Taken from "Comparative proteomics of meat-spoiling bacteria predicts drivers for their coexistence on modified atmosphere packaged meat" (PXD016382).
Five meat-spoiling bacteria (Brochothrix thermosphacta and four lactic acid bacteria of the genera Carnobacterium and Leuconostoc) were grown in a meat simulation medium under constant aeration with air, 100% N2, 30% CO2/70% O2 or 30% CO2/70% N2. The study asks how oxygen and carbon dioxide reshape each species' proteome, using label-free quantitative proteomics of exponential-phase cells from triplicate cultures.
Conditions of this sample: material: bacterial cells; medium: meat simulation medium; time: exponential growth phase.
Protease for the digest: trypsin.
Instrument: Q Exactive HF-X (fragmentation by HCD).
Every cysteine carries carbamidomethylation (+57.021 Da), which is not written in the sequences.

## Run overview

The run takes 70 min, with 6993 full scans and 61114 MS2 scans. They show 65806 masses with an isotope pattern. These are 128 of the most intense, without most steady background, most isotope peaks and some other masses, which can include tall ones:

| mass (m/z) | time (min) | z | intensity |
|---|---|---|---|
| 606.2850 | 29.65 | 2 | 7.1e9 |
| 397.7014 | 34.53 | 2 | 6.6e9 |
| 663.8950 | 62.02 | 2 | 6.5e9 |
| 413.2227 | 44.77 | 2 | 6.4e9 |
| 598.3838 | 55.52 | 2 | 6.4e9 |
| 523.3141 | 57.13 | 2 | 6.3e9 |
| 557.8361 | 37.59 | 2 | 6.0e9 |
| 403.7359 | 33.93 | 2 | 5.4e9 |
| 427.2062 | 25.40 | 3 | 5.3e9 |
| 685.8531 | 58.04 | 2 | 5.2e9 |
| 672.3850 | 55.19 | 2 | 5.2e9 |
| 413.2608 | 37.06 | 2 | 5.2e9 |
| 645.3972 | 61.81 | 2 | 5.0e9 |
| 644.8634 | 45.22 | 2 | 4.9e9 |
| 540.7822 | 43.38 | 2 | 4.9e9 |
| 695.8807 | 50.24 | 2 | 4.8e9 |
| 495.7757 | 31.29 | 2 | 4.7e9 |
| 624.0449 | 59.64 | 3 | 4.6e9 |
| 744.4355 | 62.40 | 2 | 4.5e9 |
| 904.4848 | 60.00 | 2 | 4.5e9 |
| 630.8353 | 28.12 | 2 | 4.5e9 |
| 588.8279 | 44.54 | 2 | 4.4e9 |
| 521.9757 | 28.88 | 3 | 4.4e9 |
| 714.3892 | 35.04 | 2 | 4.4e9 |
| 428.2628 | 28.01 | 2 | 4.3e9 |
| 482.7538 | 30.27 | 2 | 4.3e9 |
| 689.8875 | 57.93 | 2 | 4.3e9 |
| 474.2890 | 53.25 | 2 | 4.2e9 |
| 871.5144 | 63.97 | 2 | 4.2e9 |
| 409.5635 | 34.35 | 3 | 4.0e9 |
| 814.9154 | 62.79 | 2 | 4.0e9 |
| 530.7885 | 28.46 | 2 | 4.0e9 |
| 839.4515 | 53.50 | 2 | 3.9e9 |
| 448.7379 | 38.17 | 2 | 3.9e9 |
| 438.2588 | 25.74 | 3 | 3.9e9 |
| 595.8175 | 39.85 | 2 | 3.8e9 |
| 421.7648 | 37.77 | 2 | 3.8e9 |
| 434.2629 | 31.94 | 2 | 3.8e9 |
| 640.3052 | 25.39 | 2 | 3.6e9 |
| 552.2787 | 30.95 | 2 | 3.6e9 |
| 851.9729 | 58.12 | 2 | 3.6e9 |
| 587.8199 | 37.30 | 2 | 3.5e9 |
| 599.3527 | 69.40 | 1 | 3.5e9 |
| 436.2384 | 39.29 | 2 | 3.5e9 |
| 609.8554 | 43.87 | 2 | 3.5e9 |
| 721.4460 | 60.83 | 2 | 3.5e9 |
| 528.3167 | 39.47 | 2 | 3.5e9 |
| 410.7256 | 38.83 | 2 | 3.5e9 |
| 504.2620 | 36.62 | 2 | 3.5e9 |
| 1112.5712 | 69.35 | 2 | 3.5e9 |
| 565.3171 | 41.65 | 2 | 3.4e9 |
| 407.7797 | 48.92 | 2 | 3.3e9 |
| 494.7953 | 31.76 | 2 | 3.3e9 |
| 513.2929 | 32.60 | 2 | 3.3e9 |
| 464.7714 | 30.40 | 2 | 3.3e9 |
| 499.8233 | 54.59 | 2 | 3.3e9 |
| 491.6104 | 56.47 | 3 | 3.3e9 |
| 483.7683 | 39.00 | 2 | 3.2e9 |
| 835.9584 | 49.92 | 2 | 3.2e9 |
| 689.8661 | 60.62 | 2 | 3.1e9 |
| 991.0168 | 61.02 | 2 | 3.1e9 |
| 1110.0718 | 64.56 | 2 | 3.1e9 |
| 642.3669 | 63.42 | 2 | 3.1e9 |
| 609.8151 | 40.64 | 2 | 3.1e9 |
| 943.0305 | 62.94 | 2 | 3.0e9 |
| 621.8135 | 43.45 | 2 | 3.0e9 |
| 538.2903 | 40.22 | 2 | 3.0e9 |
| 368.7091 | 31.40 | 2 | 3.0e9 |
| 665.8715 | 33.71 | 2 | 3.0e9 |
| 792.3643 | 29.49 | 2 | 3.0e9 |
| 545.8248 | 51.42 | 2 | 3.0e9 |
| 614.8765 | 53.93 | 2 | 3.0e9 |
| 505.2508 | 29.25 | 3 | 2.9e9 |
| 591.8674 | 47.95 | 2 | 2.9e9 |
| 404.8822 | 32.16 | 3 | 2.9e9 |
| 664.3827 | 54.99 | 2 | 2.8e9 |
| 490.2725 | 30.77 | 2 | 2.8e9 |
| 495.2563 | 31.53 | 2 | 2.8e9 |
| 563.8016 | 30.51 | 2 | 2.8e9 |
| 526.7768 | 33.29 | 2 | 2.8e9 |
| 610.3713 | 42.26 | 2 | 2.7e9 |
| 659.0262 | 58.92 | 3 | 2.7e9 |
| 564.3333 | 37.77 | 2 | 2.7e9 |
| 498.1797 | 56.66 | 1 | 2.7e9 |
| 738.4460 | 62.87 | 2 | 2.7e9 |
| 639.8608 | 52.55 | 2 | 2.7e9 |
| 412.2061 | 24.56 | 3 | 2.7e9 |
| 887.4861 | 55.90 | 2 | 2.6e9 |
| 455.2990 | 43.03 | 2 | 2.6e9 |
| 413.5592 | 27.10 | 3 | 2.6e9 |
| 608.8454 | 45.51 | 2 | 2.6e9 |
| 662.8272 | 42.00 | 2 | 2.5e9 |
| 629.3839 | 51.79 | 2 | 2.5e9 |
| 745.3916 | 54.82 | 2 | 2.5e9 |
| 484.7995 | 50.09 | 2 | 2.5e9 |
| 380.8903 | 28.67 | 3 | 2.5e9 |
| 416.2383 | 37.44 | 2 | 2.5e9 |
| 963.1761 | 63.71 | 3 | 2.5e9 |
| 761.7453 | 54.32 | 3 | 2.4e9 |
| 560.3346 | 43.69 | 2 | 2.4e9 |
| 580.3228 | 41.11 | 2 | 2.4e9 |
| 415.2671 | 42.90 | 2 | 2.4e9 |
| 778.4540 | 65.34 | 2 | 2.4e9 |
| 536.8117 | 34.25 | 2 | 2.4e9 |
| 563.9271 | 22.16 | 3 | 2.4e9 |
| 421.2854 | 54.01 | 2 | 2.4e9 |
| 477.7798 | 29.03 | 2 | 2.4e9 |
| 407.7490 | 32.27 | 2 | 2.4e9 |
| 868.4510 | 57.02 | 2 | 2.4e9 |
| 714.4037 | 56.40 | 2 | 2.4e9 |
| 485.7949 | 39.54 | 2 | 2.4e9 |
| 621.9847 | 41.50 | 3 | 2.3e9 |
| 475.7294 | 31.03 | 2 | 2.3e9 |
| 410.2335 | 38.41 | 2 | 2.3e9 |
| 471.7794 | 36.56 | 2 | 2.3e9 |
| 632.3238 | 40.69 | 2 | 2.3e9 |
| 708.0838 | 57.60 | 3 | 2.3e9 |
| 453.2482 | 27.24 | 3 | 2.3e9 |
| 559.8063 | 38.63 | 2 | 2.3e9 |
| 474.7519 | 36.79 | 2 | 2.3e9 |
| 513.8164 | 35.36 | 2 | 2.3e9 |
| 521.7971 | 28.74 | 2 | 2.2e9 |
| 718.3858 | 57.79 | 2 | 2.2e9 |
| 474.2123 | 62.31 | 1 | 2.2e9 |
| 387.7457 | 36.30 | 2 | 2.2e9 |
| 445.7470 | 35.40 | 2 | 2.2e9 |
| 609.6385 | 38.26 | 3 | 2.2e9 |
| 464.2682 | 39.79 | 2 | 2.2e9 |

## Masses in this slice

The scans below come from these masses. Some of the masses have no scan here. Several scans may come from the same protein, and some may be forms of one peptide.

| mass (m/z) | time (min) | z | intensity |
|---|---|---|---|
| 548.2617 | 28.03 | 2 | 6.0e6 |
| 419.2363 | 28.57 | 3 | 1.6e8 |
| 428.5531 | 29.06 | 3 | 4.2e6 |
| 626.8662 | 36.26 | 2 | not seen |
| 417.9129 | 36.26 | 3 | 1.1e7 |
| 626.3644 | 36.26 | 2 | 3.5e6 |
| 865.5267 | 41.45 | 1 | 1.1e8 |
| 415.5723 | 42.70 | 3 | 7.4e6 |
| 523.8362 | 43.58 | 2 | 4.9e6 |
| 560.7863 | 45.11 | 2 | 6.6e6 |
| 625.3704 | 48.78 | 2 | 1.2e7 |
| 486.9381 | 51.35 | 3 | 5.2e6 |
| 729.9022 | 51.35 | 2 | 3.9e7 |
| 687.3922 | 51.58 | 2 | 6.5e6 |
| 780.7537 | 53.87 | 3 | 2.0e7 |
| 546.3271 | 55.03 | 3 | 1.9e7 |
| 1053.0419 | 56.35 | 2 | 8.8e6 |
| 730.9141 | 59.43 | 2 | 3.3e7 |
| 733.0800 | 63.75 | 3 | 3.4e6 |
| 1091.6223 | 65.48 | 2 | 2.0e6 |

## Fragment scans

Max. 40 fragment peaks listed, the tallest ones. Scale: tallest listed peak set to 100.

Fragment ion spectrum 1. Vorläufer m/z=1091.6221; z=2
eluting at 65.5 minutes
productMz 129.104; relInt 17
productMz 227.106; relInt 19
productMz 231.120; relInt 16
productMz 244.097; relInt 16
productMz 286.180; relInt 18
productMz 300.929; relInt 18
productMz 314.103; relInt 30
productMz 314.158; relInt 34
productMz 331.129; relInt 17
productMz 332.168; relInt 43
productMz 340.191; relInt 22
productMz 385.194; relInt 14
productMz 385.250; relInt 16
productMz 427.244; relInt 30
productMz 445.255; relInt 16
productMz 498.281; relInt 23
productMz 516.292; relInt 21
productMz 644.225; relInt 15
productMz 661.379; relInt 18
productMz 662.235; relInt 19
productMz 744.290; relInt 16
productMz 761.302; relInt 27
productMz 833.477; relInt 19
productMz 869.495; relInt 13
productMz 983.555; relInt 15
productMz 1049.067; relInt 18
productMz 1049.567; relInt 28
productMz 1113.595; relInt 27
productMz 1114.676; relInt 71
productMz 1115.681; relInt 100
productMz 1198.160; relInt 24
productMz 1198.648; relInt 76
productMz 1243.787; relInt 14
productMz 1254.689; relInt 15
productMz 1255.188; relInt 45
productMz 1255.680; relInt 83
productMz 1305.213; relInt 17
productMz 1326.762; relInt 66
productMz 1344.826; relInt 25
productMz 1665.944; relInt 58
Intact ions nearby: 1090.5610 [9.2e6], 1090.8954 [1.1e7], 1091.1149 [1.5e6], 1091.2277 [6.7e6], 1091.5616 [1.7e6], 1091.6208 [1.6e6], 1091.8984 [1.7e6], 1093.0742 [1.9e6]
Peak annotations:
661.379,y5
1326.762,y12
1665.944,y15
833.477,y15(2+)
231.120,b2
332.168,b3
445.255,b4
516.292,b5
129.104,y1-H2O
314.158,b3-H2O
427.244,b4-H2O
498.281,b5-H2O
286.180,internal TIA
340.191,internal PEL
385.250,internal VTIA
Match: MVTIAPELPGGIDLIHYLTK selected as M+1 (90%)
Source protein: N-acetylglucosamine-6-phosphate deacetylase (nagA, A0A7Z8CXP8)

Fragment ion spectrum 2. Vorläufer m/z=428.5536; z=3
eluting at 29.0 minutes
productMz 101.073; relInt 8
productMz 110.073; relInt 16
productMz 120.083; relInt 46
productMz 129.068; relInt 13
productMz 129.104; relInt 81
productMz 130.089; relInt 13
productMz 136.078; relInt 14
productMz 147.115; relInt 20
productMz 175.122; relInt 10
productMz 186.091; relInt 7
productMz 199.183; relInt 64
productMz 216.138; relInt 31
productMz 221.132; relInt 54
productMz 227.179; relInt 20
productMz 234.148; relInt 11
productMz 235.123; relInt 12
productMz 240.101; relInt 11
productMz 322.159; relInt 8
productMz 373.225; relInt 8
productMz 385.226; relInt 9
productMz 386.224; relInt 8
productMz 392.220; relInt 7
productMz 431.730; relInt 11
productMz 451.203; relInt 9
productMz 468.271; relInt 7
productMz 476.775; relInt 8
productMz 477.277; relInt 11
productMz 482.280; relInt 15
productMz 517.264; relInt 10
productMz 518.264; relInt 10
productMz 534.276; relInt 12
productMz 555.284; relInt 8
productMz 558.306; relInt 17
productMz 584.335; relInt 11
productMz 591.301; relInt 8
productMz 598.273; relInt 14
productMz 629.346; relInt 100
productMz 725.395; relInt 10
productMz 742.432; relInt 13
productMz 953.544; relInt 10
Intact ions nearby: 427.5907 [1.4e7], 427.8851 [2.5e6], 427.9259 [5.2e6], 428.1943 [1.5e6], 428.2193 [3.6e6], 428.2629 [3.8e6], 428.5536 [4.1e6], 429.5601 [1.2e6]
Peak annotations:
147.115,y1
234.148,y2
392.220,y4
555.284,y5
725.395,y7
431.730,y8(2+)
517.264,y10(2+)
129.104,y1-H2O
130.089,y1-NH3
216.138,y2-H2O
221.132,a2
110.073,immonium H
120.083,immonium F
136.078,immonium Y
Match: TFGNHAVYSASK selected as M+2 (99%)
Source protein: Oxidoreductase (CKN69_03335, A0A7Z8G695)

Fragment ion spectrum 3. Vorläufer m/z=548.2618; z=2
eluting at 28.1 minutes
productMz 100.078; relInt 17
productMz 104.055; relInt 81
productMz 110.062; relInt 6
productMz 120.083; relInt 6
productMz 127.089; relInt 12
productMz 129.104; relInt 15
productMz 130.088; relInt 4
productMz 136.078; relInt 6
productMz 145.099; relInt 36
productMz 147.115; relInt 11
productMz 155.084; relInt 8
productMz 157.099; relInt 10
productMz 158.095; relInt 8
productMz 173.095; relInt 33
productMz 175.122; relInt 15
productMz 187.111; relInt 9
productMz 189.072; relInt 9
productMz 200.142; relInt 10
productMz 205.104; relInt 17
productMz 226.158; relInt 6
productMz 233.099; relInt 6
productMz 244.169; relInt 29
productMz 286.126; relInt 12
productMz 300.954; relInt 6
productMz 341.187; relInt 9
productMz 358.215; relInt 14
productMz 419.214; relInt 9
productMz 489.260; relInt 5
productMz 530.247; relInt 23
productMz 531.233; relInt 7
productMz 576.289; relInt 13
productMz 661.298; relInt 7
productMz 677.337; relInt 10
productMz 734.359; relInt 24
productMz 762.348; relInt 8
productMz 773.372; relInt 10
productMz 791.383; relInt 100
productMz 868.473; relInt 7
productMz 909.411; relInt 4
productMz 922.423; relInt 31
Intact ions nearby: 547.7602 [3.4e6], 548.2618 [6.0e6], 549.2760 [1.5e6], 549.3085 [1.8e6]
Peak annotations:
147.115,y1
244.169,y2
358.215,y3
489.260,y4
576.289,y5
677.337,y6
734.359,y7
791.383,y8
922.423,y9
173.095,b2
129.104,y1-H2O
130.088,y1-NH3
226.158,y2-H2O
341.187,y3-NH3
773.372,y8-H2O
155.084,b2-H2O
286.126,b3-H2O
145.099,a2
189.072,internal MG
205.104,internal TM-CO
233.099,internal TM
104.055,immonium M
Match: ATMGGTSMNPK selected as M+1 (99%)
Source protein: Oxidoreductase (CKN69_03335, A0A7Z8G695)

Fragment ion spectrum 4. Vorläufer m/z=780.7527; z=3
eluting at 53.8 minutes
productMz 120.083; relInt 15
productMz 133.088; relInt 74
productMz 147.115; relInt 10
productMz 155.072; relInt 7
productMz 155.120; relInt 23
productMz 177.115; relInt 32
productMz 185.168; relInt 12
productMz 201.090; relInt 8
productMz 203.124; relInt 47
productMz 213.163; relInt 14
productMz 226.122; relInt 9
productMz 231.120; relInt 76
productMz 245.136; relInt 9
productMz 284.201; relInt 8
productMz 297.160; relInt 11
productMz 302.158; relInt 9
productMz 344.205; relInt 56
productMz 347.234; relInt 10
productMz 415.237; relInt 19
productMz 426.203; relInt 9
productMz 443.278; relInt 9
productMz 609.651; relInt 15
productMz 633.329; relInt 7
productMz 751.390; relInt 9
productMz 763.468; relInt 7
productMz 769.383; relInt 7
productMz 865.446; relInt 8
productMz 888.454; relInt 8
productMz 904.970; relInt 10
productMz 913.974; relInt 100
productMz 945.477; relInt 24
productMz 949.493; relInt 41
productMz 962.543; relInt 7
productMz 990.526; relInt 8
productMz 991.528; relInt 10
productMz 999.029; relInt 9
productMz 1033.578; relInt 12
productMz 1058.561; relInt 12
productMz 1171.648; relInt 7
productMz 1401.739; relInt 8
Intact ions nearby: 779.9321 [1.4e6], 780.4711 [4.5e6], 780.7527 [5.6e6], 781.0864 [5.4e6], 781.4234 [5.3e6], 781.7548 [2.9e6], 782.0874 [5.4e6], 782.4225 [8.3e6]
Peak annotations:
147.115,y1
347.234,y3
751.390,y7
888.454,y8
945.477,y9
1058.561,y10
1171.648,y11
1401.739,y13
865.446,y17(2+)
913.974,y18(2+)
949.493,y19(2+)
999.029,y20(2+)
231.120,b2
344.205,b3
443.278,b4
904.970,y18-H2O(2+)
203.124,a2
185.168,internal LV-CO
201.090,internal AE
213.163,internal LV
226.122,internal APG
245.136,internal ML
284.201,internal LVA
297.160,internal APGA
426.203,internal PGAAE
Match: VMLVAPGAAETELLGHTTSDSIK (99%)
Source protein: Oxidoreductase (CKN69_03335, A0A7Z8G695)

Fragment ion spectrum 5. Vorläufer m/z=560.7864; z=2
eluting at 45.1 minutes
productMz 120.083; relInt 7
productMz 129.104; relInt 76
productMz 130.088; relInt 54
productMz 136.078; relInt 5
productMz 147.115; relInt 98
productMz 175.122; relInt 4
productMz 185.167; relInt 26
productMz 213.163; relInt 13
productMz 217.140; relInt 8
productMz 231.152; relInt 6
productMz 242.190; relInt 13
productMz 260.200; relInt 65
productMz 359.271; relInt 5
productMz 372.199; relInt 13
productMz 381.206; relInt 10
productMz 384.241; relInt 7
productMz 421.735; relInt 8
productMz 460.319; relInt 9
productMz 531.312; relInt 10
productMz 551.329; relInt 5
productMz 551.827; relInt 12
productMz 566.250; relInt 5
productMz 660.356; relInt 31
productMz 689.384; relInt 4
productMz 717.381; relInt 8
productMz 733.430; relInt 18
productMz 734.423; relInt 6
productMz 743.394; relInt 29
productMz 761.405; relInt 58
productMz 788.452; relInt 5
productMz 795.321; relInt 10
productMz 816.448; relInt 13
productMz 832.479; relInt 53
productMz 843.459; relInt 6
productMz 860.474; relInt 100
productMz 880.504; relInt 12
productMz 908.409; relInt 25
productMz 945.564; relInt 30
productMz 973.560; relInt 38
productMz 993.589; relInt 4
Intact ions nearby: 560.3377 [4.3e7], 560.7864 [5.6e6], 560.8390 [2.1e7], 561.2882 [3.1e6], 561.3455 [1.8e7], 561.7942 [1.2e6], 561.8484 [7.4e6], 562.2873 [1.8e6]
Peak annotations:
175.122,y1
566.250,y4
795.321,y6
908.409,y7
213.163,b2
185.167,a2
Match: IVLNDMMER (90%)
Source protein: Oxidoreductase (CKN69_03335, A0A7Z8G695)

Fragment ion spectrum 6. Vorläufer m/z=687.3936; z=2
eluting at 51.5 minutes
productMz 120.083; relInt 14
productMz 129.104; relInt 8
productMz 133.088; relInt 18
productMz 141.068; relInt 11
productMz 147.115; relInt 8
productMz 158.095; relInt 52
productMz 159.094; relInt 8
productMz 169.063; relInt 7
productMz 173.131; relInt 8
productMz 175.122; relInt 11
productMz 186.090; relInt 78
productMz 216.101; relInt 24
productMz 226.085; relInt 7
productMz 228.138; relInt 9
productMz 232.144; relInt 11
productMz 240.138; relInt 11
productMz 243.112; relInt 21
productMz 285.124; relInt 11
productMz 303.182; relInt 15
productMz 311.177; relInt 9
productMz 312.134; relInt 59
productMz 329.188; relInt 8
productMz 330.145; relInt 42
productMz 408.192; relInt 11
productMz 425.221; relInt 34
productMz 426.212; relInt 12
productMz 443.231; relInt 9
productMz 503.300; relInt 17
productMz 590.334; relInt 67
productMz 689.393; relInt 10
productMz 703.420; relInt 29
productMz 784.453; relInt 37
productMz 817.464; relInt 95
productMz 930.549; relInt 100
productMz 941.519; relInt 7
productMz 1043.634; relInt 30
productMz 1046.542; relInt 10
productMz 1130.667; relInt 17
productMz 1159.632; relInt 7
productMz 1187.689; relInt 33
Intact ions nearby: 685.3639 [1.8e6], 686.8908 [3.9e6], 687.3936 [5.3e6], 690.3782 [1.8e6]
Peak annotations:
175.122,y1
232.144,y2
303.182,y3
503.300,y5
590.334,y6
703.420,y7
817.464,y8
930.549,y9
1043.634,y10
1130.667,y11
1187.689,y12
186.090,b2
243.112,b3
330.145,b4
443.231,b5
169.063,b2-NH3
226.085,b3-NH3
312.134,b4-H2O
425.221,b5-H2O
158.095,a2
216.101,internal AGS
228.138,internal IN
329.188,internal AGSI
Match: NAGSIINISSIAGR selected as M+1 (99%)
Source protein: Oxidoreductase (CKN69_03335, A0A7Z8G695)

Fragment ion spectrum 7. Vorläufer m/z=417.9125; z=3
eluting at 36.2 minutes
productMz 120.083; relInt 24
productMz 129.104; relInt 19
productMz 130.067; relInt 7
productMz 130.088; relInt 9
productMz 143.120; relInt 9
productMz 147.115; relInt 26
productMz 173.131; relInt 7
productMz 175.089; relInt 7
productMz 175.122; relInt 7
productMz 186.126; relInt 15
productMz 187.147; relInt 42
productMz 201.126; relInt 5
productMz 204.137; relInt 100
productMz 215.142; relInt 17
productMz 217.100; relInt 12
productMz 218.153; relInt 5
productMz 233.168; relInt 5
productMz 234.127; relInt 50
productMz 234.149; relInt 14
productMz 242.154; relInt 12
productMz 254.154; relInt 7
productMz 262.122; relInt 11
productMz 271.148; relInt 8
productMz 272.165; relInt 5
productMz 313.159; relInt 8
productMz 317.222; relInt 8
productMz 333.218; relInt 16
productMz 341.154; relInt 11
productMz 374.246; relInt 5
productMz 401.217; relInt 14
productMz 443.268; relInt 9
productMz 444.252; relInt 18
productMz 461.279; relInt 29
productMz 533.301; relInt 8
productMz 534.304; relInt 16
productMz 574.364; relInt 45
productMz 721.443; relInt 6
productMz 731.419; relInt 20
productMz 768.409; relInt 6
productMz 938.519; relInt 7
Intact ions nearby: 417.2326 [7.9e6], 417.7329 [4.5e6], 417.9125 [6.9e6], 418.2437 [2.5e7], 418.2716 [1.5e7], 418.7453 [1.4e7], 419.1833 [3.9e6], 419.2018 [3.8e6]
Peak annotations:
147.115,y1
768.409,y6
938.519,y8
201.126,b2
130.088,y1-NH3
173.131,a2
Match: VTIGIENQHIK (90%)
Source protein: N-acetylglucosamine-6-phosphate deacetylase (nagA, A0A7Z8CXP8)

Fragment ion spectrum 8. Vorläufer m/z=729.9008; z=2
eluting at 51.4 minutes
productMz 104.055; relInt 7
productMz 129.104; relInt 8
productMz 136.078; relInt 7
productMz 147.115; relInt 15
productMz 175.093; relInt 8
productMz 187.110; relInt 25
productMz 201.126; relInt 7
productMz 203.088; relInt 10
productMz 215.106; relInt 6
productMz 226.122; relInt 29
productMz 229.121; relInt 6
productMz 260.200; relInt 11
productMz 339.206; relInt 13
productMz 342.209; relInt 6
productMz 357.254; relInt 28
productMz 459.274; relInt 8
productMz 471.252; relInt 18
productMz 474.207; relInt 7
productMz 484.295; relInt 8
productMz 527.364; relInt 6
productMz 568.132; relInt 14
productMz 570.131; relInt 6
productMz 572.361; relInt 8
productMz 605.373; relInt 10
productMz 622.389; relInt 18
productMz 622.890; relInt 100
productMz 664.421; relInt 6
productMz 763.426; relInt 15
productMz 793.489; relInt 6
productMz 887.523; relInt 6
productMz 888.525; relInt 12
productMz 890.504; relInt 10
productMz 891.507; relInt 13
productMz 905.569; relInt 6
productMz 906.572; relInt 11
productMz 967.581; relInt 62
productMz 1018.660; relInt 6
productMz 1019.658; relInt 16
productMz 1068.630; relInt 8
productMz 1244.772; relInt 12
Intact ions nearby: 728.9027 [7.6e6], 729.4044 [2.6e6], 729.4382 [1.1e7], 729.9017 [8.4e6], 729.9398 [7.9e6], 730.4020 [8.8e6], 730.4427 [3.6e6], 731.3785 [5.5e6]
Peak annotations:
459.274,y4
572.361,y5
967.581,y9
484.295,y9(2+)
1068.630,y10
203.088,b2
474.207,b5-H2O
175.093,a2
104.055,immonium M
Match: MASTTPANILGLNR (90%)
Source protein: N-acetylglucosamine-6-phosphate deacetylase (nagA, A0A7Z8CXP8)
Another precursor seems to contribute: DVPQLIQHGLPLK (2+), giving y1 147.115, b2 215.106, y2 260.200, y3 357.254, y5 527.364, y6 664.421, y8 905.569, y9 1018.660

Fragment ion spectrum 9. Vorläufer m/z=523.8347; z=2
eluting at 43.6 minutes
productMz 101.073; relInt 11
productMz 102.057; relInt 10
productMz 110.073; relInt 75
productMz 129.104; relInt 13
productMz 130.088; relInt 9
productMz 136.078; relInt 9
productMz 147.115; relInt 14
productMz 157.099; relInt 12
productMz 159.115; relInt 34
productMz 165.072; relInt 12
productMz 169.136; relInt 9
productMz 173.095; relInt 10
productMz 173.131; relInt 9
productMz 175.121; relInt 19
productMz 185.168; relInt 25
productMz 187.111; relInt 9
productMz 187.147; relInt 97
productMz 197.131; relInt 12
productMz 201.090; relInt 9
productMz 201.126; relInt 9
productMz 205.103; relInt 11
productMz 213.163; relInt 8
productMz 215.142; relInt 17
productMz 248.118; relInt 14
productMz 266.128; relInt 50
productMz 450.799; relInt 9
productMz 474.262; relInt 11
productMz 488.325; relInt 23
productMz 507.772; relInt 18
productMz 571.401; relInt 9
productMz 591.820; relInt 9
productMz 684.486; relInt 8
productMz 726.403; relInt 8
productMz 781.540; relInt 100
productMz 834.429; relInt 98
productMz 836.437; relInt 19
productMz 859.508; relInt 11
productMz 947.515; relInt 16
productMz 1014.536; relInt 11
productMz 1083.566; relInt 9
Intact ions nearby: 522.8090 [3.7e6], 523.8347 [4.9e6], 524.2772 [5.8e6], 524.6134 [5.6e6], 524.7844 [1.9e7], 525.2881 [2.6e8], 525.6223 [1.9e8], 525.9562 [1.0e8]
Peak annotations:
175.121,y1
571.401,y5
684.486,y6
781.540,y7
266.128,b3
248.118,b3-H2O
101.073,a2
110.073,immonium H
Match: AGHPLLLIGR (90%)
Source protein: Oxidoreductase (CKN69_03335, A0A7Z8G695)

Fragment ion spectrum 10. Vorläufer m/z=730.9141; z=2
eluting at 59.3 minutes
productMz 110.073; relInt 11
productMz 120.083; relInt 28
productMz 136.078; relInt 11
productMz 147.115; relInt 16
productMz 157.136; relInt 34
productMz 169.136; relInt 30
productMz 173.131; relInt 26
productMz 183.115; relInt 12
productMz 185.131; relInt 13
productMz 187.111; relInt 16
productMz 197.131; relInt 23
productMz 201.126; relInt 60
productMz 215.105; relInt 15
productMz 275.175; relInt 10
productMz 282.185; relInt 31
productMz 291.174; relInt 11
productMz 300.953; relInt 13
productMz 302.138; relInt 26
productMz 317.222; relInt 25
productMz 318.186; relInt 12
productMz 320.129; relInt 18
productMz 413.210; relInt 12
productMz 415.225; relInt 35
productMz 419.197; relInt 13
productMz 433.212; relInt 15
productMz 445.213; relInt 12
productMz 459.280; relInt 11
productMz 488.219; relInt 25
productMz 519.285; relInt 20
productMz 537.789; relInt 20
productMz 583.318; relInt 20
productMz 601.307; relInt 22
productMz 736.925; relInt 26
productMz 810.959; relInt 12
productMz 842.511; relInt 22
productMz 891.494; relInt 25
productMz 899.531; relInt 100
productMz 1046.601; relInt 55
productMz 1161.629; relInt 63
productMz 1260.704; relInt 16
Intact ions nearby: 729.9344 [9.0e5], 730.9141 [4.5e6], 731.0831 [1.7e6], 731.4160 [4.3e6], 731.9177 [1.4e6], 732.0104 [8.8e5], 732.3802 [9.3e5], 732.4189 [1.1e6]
Peak annotations:
147.115,y1
317.222,y3
519.285,y5
842.511,y8
899.531,y9
1046.601,y10
1161.629,y11
1260.704,y12
201.126,b2
415.225,b4
183.115,b2-H2O
282.185,b3-H2O
601.307,b6-H2O
173.131,a2
187.111,internal SV
215.105,internal VD
302.138,internal SVD
318.186,internal FGI
320.129,internal DFG
413.210,internal PLSD
419.197,internal VDFG
433.212,internal DFGI
583.318,internal PLSDGI
120.083,immonium F
Match: LSVDFGIPLSDGIK (99%)
Source protein: N-acetylglucosamine-6-phosphate deacetylase (nagA, A0A7Z8CXP8)

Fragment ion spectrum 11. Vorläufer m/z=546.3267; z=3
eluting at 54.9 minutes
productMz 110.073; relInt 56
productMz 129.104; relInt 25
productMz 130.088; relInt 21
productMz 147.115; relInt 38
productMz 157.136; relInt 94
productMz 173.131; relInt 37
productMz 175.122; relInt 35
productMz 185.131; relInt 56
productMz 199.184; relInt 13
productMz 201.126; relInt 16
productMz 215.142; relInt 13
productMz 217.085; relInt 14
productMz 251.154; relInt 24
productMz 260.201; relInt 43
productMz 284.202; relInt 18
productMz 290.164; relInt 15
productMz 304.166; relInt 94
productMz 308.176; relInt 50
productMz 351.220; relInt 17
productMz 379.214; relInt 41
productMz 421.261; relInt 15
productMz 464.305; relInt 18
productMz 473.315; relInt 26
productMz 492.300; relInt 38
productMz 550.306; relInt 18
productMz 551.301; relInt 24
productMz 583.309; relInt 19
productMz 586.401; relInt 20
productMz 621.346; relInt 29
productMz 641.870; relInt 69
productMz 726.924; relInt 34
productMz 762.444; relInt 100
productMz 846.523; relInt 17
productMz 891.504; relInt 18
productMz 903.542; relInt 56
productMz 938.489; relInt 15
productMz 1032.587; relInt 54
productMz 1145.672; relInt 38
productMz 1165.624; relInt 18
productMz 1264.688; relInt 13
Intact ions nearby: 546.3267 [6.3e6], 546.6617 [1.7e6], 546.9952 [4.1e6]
Peak annotations:
147.115,y1
260.201,y2
473.315,y4
586.401,y5
846.523,y7
903.542,y8
1032.587,y9
1145.672,y10
641.870,y11(2+)
726.924,y13(2+)
762.444,y14(2+)
185.131,b2
492.300,b5
129.104,y1-H2O
130.088,y1-NH3
157.136,a2
464.305,a5
251.154,internal IH
308.176,internal GIH
379.214,internal AGIH
421.261,internal GIHL
110.073,immonium H
Match: IAGIHLEGPYLNVLK (99%)
Source protein: N-acetylglucosamine-6-phosphate deacetylase (nagA, A0A7Z8CXP8)

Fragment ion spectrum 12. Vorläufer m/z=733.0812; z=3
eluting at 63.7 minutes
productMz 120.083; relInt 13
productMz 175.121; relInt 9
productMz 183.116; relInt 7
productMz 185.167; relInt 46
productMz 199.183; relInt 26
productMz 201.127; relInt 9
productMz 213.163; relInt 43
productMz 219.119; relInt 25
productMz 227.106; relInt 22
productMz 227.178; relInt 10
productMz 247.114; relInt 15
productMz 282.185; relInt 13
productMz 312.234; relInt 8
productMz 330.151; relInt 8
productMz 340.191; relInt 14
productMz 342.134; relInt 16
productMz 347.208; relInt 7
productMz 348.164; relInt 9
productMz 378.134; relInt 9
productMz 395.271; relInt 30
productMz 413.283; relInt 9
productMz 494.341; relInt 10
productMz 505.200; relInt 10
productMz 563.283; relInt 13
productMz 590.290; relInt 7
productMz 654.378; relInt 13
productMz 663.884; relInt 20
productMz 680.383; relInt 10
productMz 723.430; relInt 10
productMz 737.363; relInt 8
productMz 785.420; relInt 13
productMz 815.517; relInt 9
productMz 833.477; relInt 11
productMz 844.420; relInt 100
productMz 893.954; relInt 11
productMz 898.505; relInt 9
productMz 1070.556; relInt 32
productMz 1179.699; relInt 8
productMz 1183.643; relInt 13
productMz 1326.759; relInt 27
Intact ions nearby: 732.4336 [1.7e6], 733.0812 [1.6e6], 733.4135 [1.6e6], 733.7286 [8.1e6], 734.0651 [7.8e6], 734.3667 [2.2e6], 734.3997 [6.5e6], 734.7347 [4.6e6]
Peak annotations:
1326.759,y12
663.884,y12(2+)
833.477,y15(2+)
247.114,b2
348.164,b3
183.116,b2-CH4SO
330.151,b3-H2O
219.119,a2
Match: M(+15.99)VTIAPELPGGIDLIHYLTK (60%)
Source protein: N-acetylglucosamine-6-phosphate deacetylase (nagA, A0A7Z8CXP8), if the peptide is right

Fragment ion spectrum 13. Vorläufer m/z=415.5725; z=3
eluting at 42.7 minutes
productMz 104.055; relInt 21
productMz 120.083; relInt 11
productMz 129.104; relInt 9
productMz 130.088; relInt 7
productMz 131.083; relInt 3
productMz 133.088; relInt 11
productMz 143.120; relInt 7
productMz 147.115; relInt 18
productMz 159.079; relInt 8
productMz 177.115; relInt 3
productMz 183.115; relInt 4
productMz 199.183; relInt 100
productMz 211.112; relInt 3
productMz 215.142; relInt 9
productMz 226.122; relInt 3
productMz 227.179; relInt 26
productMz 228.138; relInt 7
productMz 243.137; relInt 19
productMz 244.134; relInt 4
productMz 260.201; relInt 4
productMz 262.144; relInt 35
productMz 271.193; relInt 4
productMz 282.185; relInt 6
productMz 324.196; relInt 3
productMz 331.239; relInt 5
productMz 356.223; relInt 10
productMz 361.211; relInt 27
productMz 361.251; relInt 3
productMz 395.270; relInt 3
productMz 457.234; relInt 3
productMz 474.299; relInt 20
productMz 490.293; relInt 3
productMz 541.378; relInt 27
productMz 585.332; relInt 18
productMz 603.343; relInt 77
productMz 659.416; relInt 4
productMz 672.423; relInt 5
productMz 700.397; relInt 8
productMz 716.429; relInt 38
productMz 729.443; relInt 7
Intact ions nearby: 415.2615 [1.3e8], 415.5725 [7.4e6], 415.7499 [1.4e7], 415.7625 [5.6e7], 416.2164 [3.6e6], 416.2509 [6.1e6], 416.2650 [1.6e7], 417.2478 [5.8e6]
Peak annotations:
120.083,immonium F
Match: FGVHALTETIR selected as M+1 (50%) / DIREKLDDIK (5%)
Source protein: Oxidoreductase (CKN69_03335, A0A7Z8G695), if the peptide is right

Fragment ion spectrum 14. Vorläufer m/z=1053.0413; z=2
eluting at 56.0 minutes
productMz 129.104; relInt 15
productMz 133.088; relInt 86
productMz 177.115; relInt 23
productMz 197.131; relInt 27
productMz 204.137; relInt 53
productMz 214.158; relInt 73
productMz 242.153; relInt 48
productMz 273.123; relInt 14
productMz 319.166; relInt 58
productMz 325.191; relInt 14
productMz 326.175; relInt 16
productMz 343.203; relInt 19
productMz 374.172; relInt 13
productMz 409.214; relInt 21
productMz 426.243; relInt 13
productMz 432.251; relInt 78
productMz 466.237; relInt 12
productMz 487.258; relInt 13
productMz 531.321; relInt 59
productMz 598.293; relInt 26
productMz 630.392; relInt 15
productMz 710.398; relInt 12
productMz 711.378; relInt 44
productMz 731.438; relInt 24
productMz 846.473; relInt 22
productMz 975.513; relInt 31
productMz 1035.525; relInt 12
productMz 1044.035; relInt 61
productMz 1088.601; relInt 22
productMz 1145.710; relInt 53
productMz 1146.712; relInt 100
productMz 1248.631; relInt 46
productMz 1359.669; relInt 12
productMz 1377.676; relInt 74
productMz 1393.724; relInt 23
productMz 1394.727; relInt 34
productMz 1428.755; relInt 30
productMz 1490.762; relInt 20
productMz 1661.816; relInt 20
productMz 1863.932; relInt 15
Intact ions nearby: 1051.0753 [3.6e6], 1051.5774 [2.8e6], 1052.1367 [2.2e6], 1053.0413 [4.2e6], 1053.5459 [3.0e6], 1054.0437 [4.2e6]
Peak annotations:
204.137,y2
319.166,y3
432.251,y4
531.321,y5
630.392,y6
731.438,y7
846.473,y8
975.513,y9
1088.601,y10
1248.631,y11
1377.676,y12
1490.762,y13
1661.816,y15
1863.932,y17
242.153,b2
343.203,b3
129.104,y1-H2O
1359.669,y12-H2O
325.191,b3-H2O
326.175,b3-NH3
426.243,b4-H2O
598.293,b6-NH3
710.398,b7-H2O
711.378,b7-NH3
214.158,a2
1044.035,precursor-H2O(2+)
273.123,internal TGN
374.172,internal TTGN
Match: QITTGNIECLEDTVVLDGK (99%)
Source protein: N-acetylglucosamine-6-phosphate deacetylase (nagA, A0A7Z8CXP8)

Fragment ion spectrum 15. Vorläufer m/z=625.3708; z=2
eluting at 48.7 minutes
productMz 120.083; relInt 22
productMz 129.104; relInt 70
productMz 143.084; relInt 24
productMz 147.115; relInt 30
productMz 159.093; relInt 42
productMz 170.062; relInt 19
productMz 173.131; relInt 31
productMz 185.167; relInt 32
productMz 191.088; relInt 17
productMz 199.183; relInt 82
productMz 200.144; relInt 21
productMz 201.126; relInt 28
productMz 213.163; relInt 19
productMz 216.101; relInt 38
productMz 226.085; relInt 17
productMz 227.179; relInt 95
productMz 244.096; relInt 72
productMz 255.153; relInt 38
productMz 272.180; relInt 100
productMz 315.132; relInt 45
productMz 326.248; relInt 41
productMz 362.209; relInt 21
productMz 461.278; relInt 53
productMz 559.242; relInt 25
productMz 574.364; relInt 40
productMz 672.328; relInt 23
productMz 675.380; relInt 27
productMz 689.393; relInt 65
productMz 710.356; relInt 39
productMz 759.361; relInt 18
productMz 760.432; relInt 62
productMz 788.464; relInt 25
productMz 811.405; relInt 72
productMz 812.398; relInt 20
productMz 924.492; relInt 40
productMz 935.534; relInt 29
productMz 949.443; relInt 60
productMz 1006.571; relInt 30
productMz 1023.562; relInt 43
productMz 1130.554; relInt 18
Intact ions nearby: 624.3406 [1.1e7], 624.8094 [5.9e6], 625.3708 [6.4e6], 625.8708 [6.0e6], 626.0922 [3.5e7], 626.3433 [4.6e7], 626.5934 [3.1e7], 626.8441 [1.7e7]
Peak annotations:
147.115,y1
710.356,y8
811.405,y9
924.492,y10
1023.562,y11
227.179,b2
326.248,b3
129.104,y1-H2O
199.183,a2
216.101,internal GAS
120.083,immonium F
Match: LIVITGASSGFGK (90%)
Source protein: Oxidoreductase (CKN69_03335, A0A7Z8G695)
Another precursor seems to contribute: KDEADLSAQTAKPSVSLADLSNLK (4+), giving y4 461.278, b5 559.242, y5 574.364, b6 672.328, y6 689.393, b7 759.361, y7 760.432, b11 1130.554

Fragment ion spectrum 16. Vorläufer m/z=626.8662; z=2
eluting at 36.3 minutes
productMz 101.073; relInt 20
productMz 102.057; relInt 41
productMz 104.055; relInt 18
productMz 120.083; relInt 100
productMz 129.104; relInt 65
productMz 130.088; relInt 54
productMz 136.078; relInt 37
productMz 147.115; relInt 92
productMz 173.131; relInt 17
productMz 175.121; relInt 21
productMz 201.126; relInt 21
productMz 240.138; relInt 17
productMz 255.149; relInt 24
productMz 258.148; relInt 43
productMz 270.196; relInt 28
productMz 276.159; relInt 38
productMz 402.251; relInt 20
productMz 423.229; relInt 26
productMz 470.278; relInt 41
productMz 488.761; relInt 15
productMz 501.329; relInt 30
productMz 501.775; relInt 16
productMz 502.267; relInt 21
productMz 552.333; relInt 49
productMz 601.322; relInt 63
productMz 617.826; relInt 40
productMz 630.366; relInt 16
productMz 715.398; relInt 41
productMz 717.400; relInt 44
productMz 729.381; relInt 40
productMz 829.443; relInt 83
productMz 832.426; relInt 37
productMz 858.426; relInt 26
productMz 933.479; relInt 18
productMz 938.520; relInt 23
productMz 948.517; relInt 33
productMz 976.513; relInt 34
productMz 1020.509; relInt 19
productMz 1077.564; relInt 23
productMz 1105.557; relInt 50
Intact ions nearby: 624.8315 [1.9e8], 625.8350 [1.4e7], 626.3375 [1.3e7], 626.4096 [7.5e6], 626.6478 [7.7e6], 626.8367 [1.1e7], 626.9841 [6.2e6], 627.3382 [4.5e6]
Peak annotations:
147.115,y1
938.520,y8
201.126,b2
130.088,y1-NH3
173.131,a2
Match: VTIGIENQHIK selected as M+1 (35%)
Source protein: N-acetylglucosamine-6-phosphate deacetylase (nagA, A0A7Z8CXP8), if the peptide is right

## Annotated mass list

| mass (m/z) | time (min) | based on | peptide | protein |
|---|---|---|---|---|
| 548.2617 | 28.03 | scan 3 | ATMGGTSMNPK selected as M+1 | Oxidoreductase (A0A7Z8G695) |
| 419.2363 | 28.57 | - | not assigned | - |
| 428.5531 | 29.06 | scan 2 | TFGNHAVYSASK selected as M+2 | Oxidoreductase (A0A7Z8G695) |
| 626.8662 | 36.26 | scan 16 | VTIGIENQHIK selected as M+1 (only a guess) | nagA, if the peptide is right |
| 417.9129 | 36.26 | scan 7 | VTIGIENQHIK | nagA |
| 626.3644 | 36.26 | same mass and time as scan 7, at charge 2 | VTIGIENQHIK | nagA |
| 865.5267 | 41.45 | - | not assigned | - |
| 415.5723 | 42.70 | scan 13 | FGVHALTETIR selected as M+1 (uncertain) | Oxidoreductase (A0A7Z8G695), if the peptide is right |
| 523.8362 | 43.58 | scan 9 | AGHPLLLIGR | Oxidoreductase (A0A7Z8G695) |
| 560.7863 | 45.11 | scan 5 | IVLNDMMER | Oxidoreductase (A0A7Z8G695) |
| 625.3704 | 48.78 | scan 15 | LIVITGASSGFGK | Oxidoreductase (A0A7Z8G695) |
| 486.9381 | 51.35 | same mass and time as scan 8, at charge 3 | MASTTPANILGLNR | nagA |
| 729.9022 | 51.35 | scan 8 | MASTTPANILGLNR | nagA |
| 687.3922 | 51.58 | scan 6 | NAGSIINISSIAGR selected as M+1 | Oxidoreductase (A0A7Z8G695) |
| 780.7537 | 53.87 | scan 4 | VMLVAPGAAETELLGHTTSDSIK | Oxidoreductase (A0A7Z8G695) |
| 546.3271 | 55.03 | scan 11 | IAGIHLEGPYLNVLK | nagA |
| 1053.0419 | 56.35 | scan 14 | QITTGNIECLEDTVVLDGK | nagA |
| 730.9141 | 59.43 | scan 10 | LSVDFGIPLSDGIK | nagA |
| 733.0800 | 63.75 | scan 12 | M(+15.99)VTIAPELPGGIDLIHYLTK (uncertain) | nagA, if the peptide is right |
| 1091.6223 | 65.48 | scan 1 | MVTIAPELPGGIDLIHYLTK selected as M+1 | nagA |

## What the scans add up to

- Scans 1, 7, 8, 10, 11 and 14: 6 peptides of N-acetylglucosamine-6-phosphate deacetylase (nagA, A0A7Z8CXP8). These scans cover residues 15-44, 119-133, 163-182 and 316-343 of its 375 residues. Scans 12 and 16 may belong here too.
- Scans 2, 3, 4, 5, 6, 9 and 15: 7 peptides of Oxidoreductase (CKN69_03335, A0A7Z8G695). These scans cover residues 4-16, 25-34, 114-136, 138-149, 170-192 and 200-210 of its 240 residues. Scan 13 may belong here too.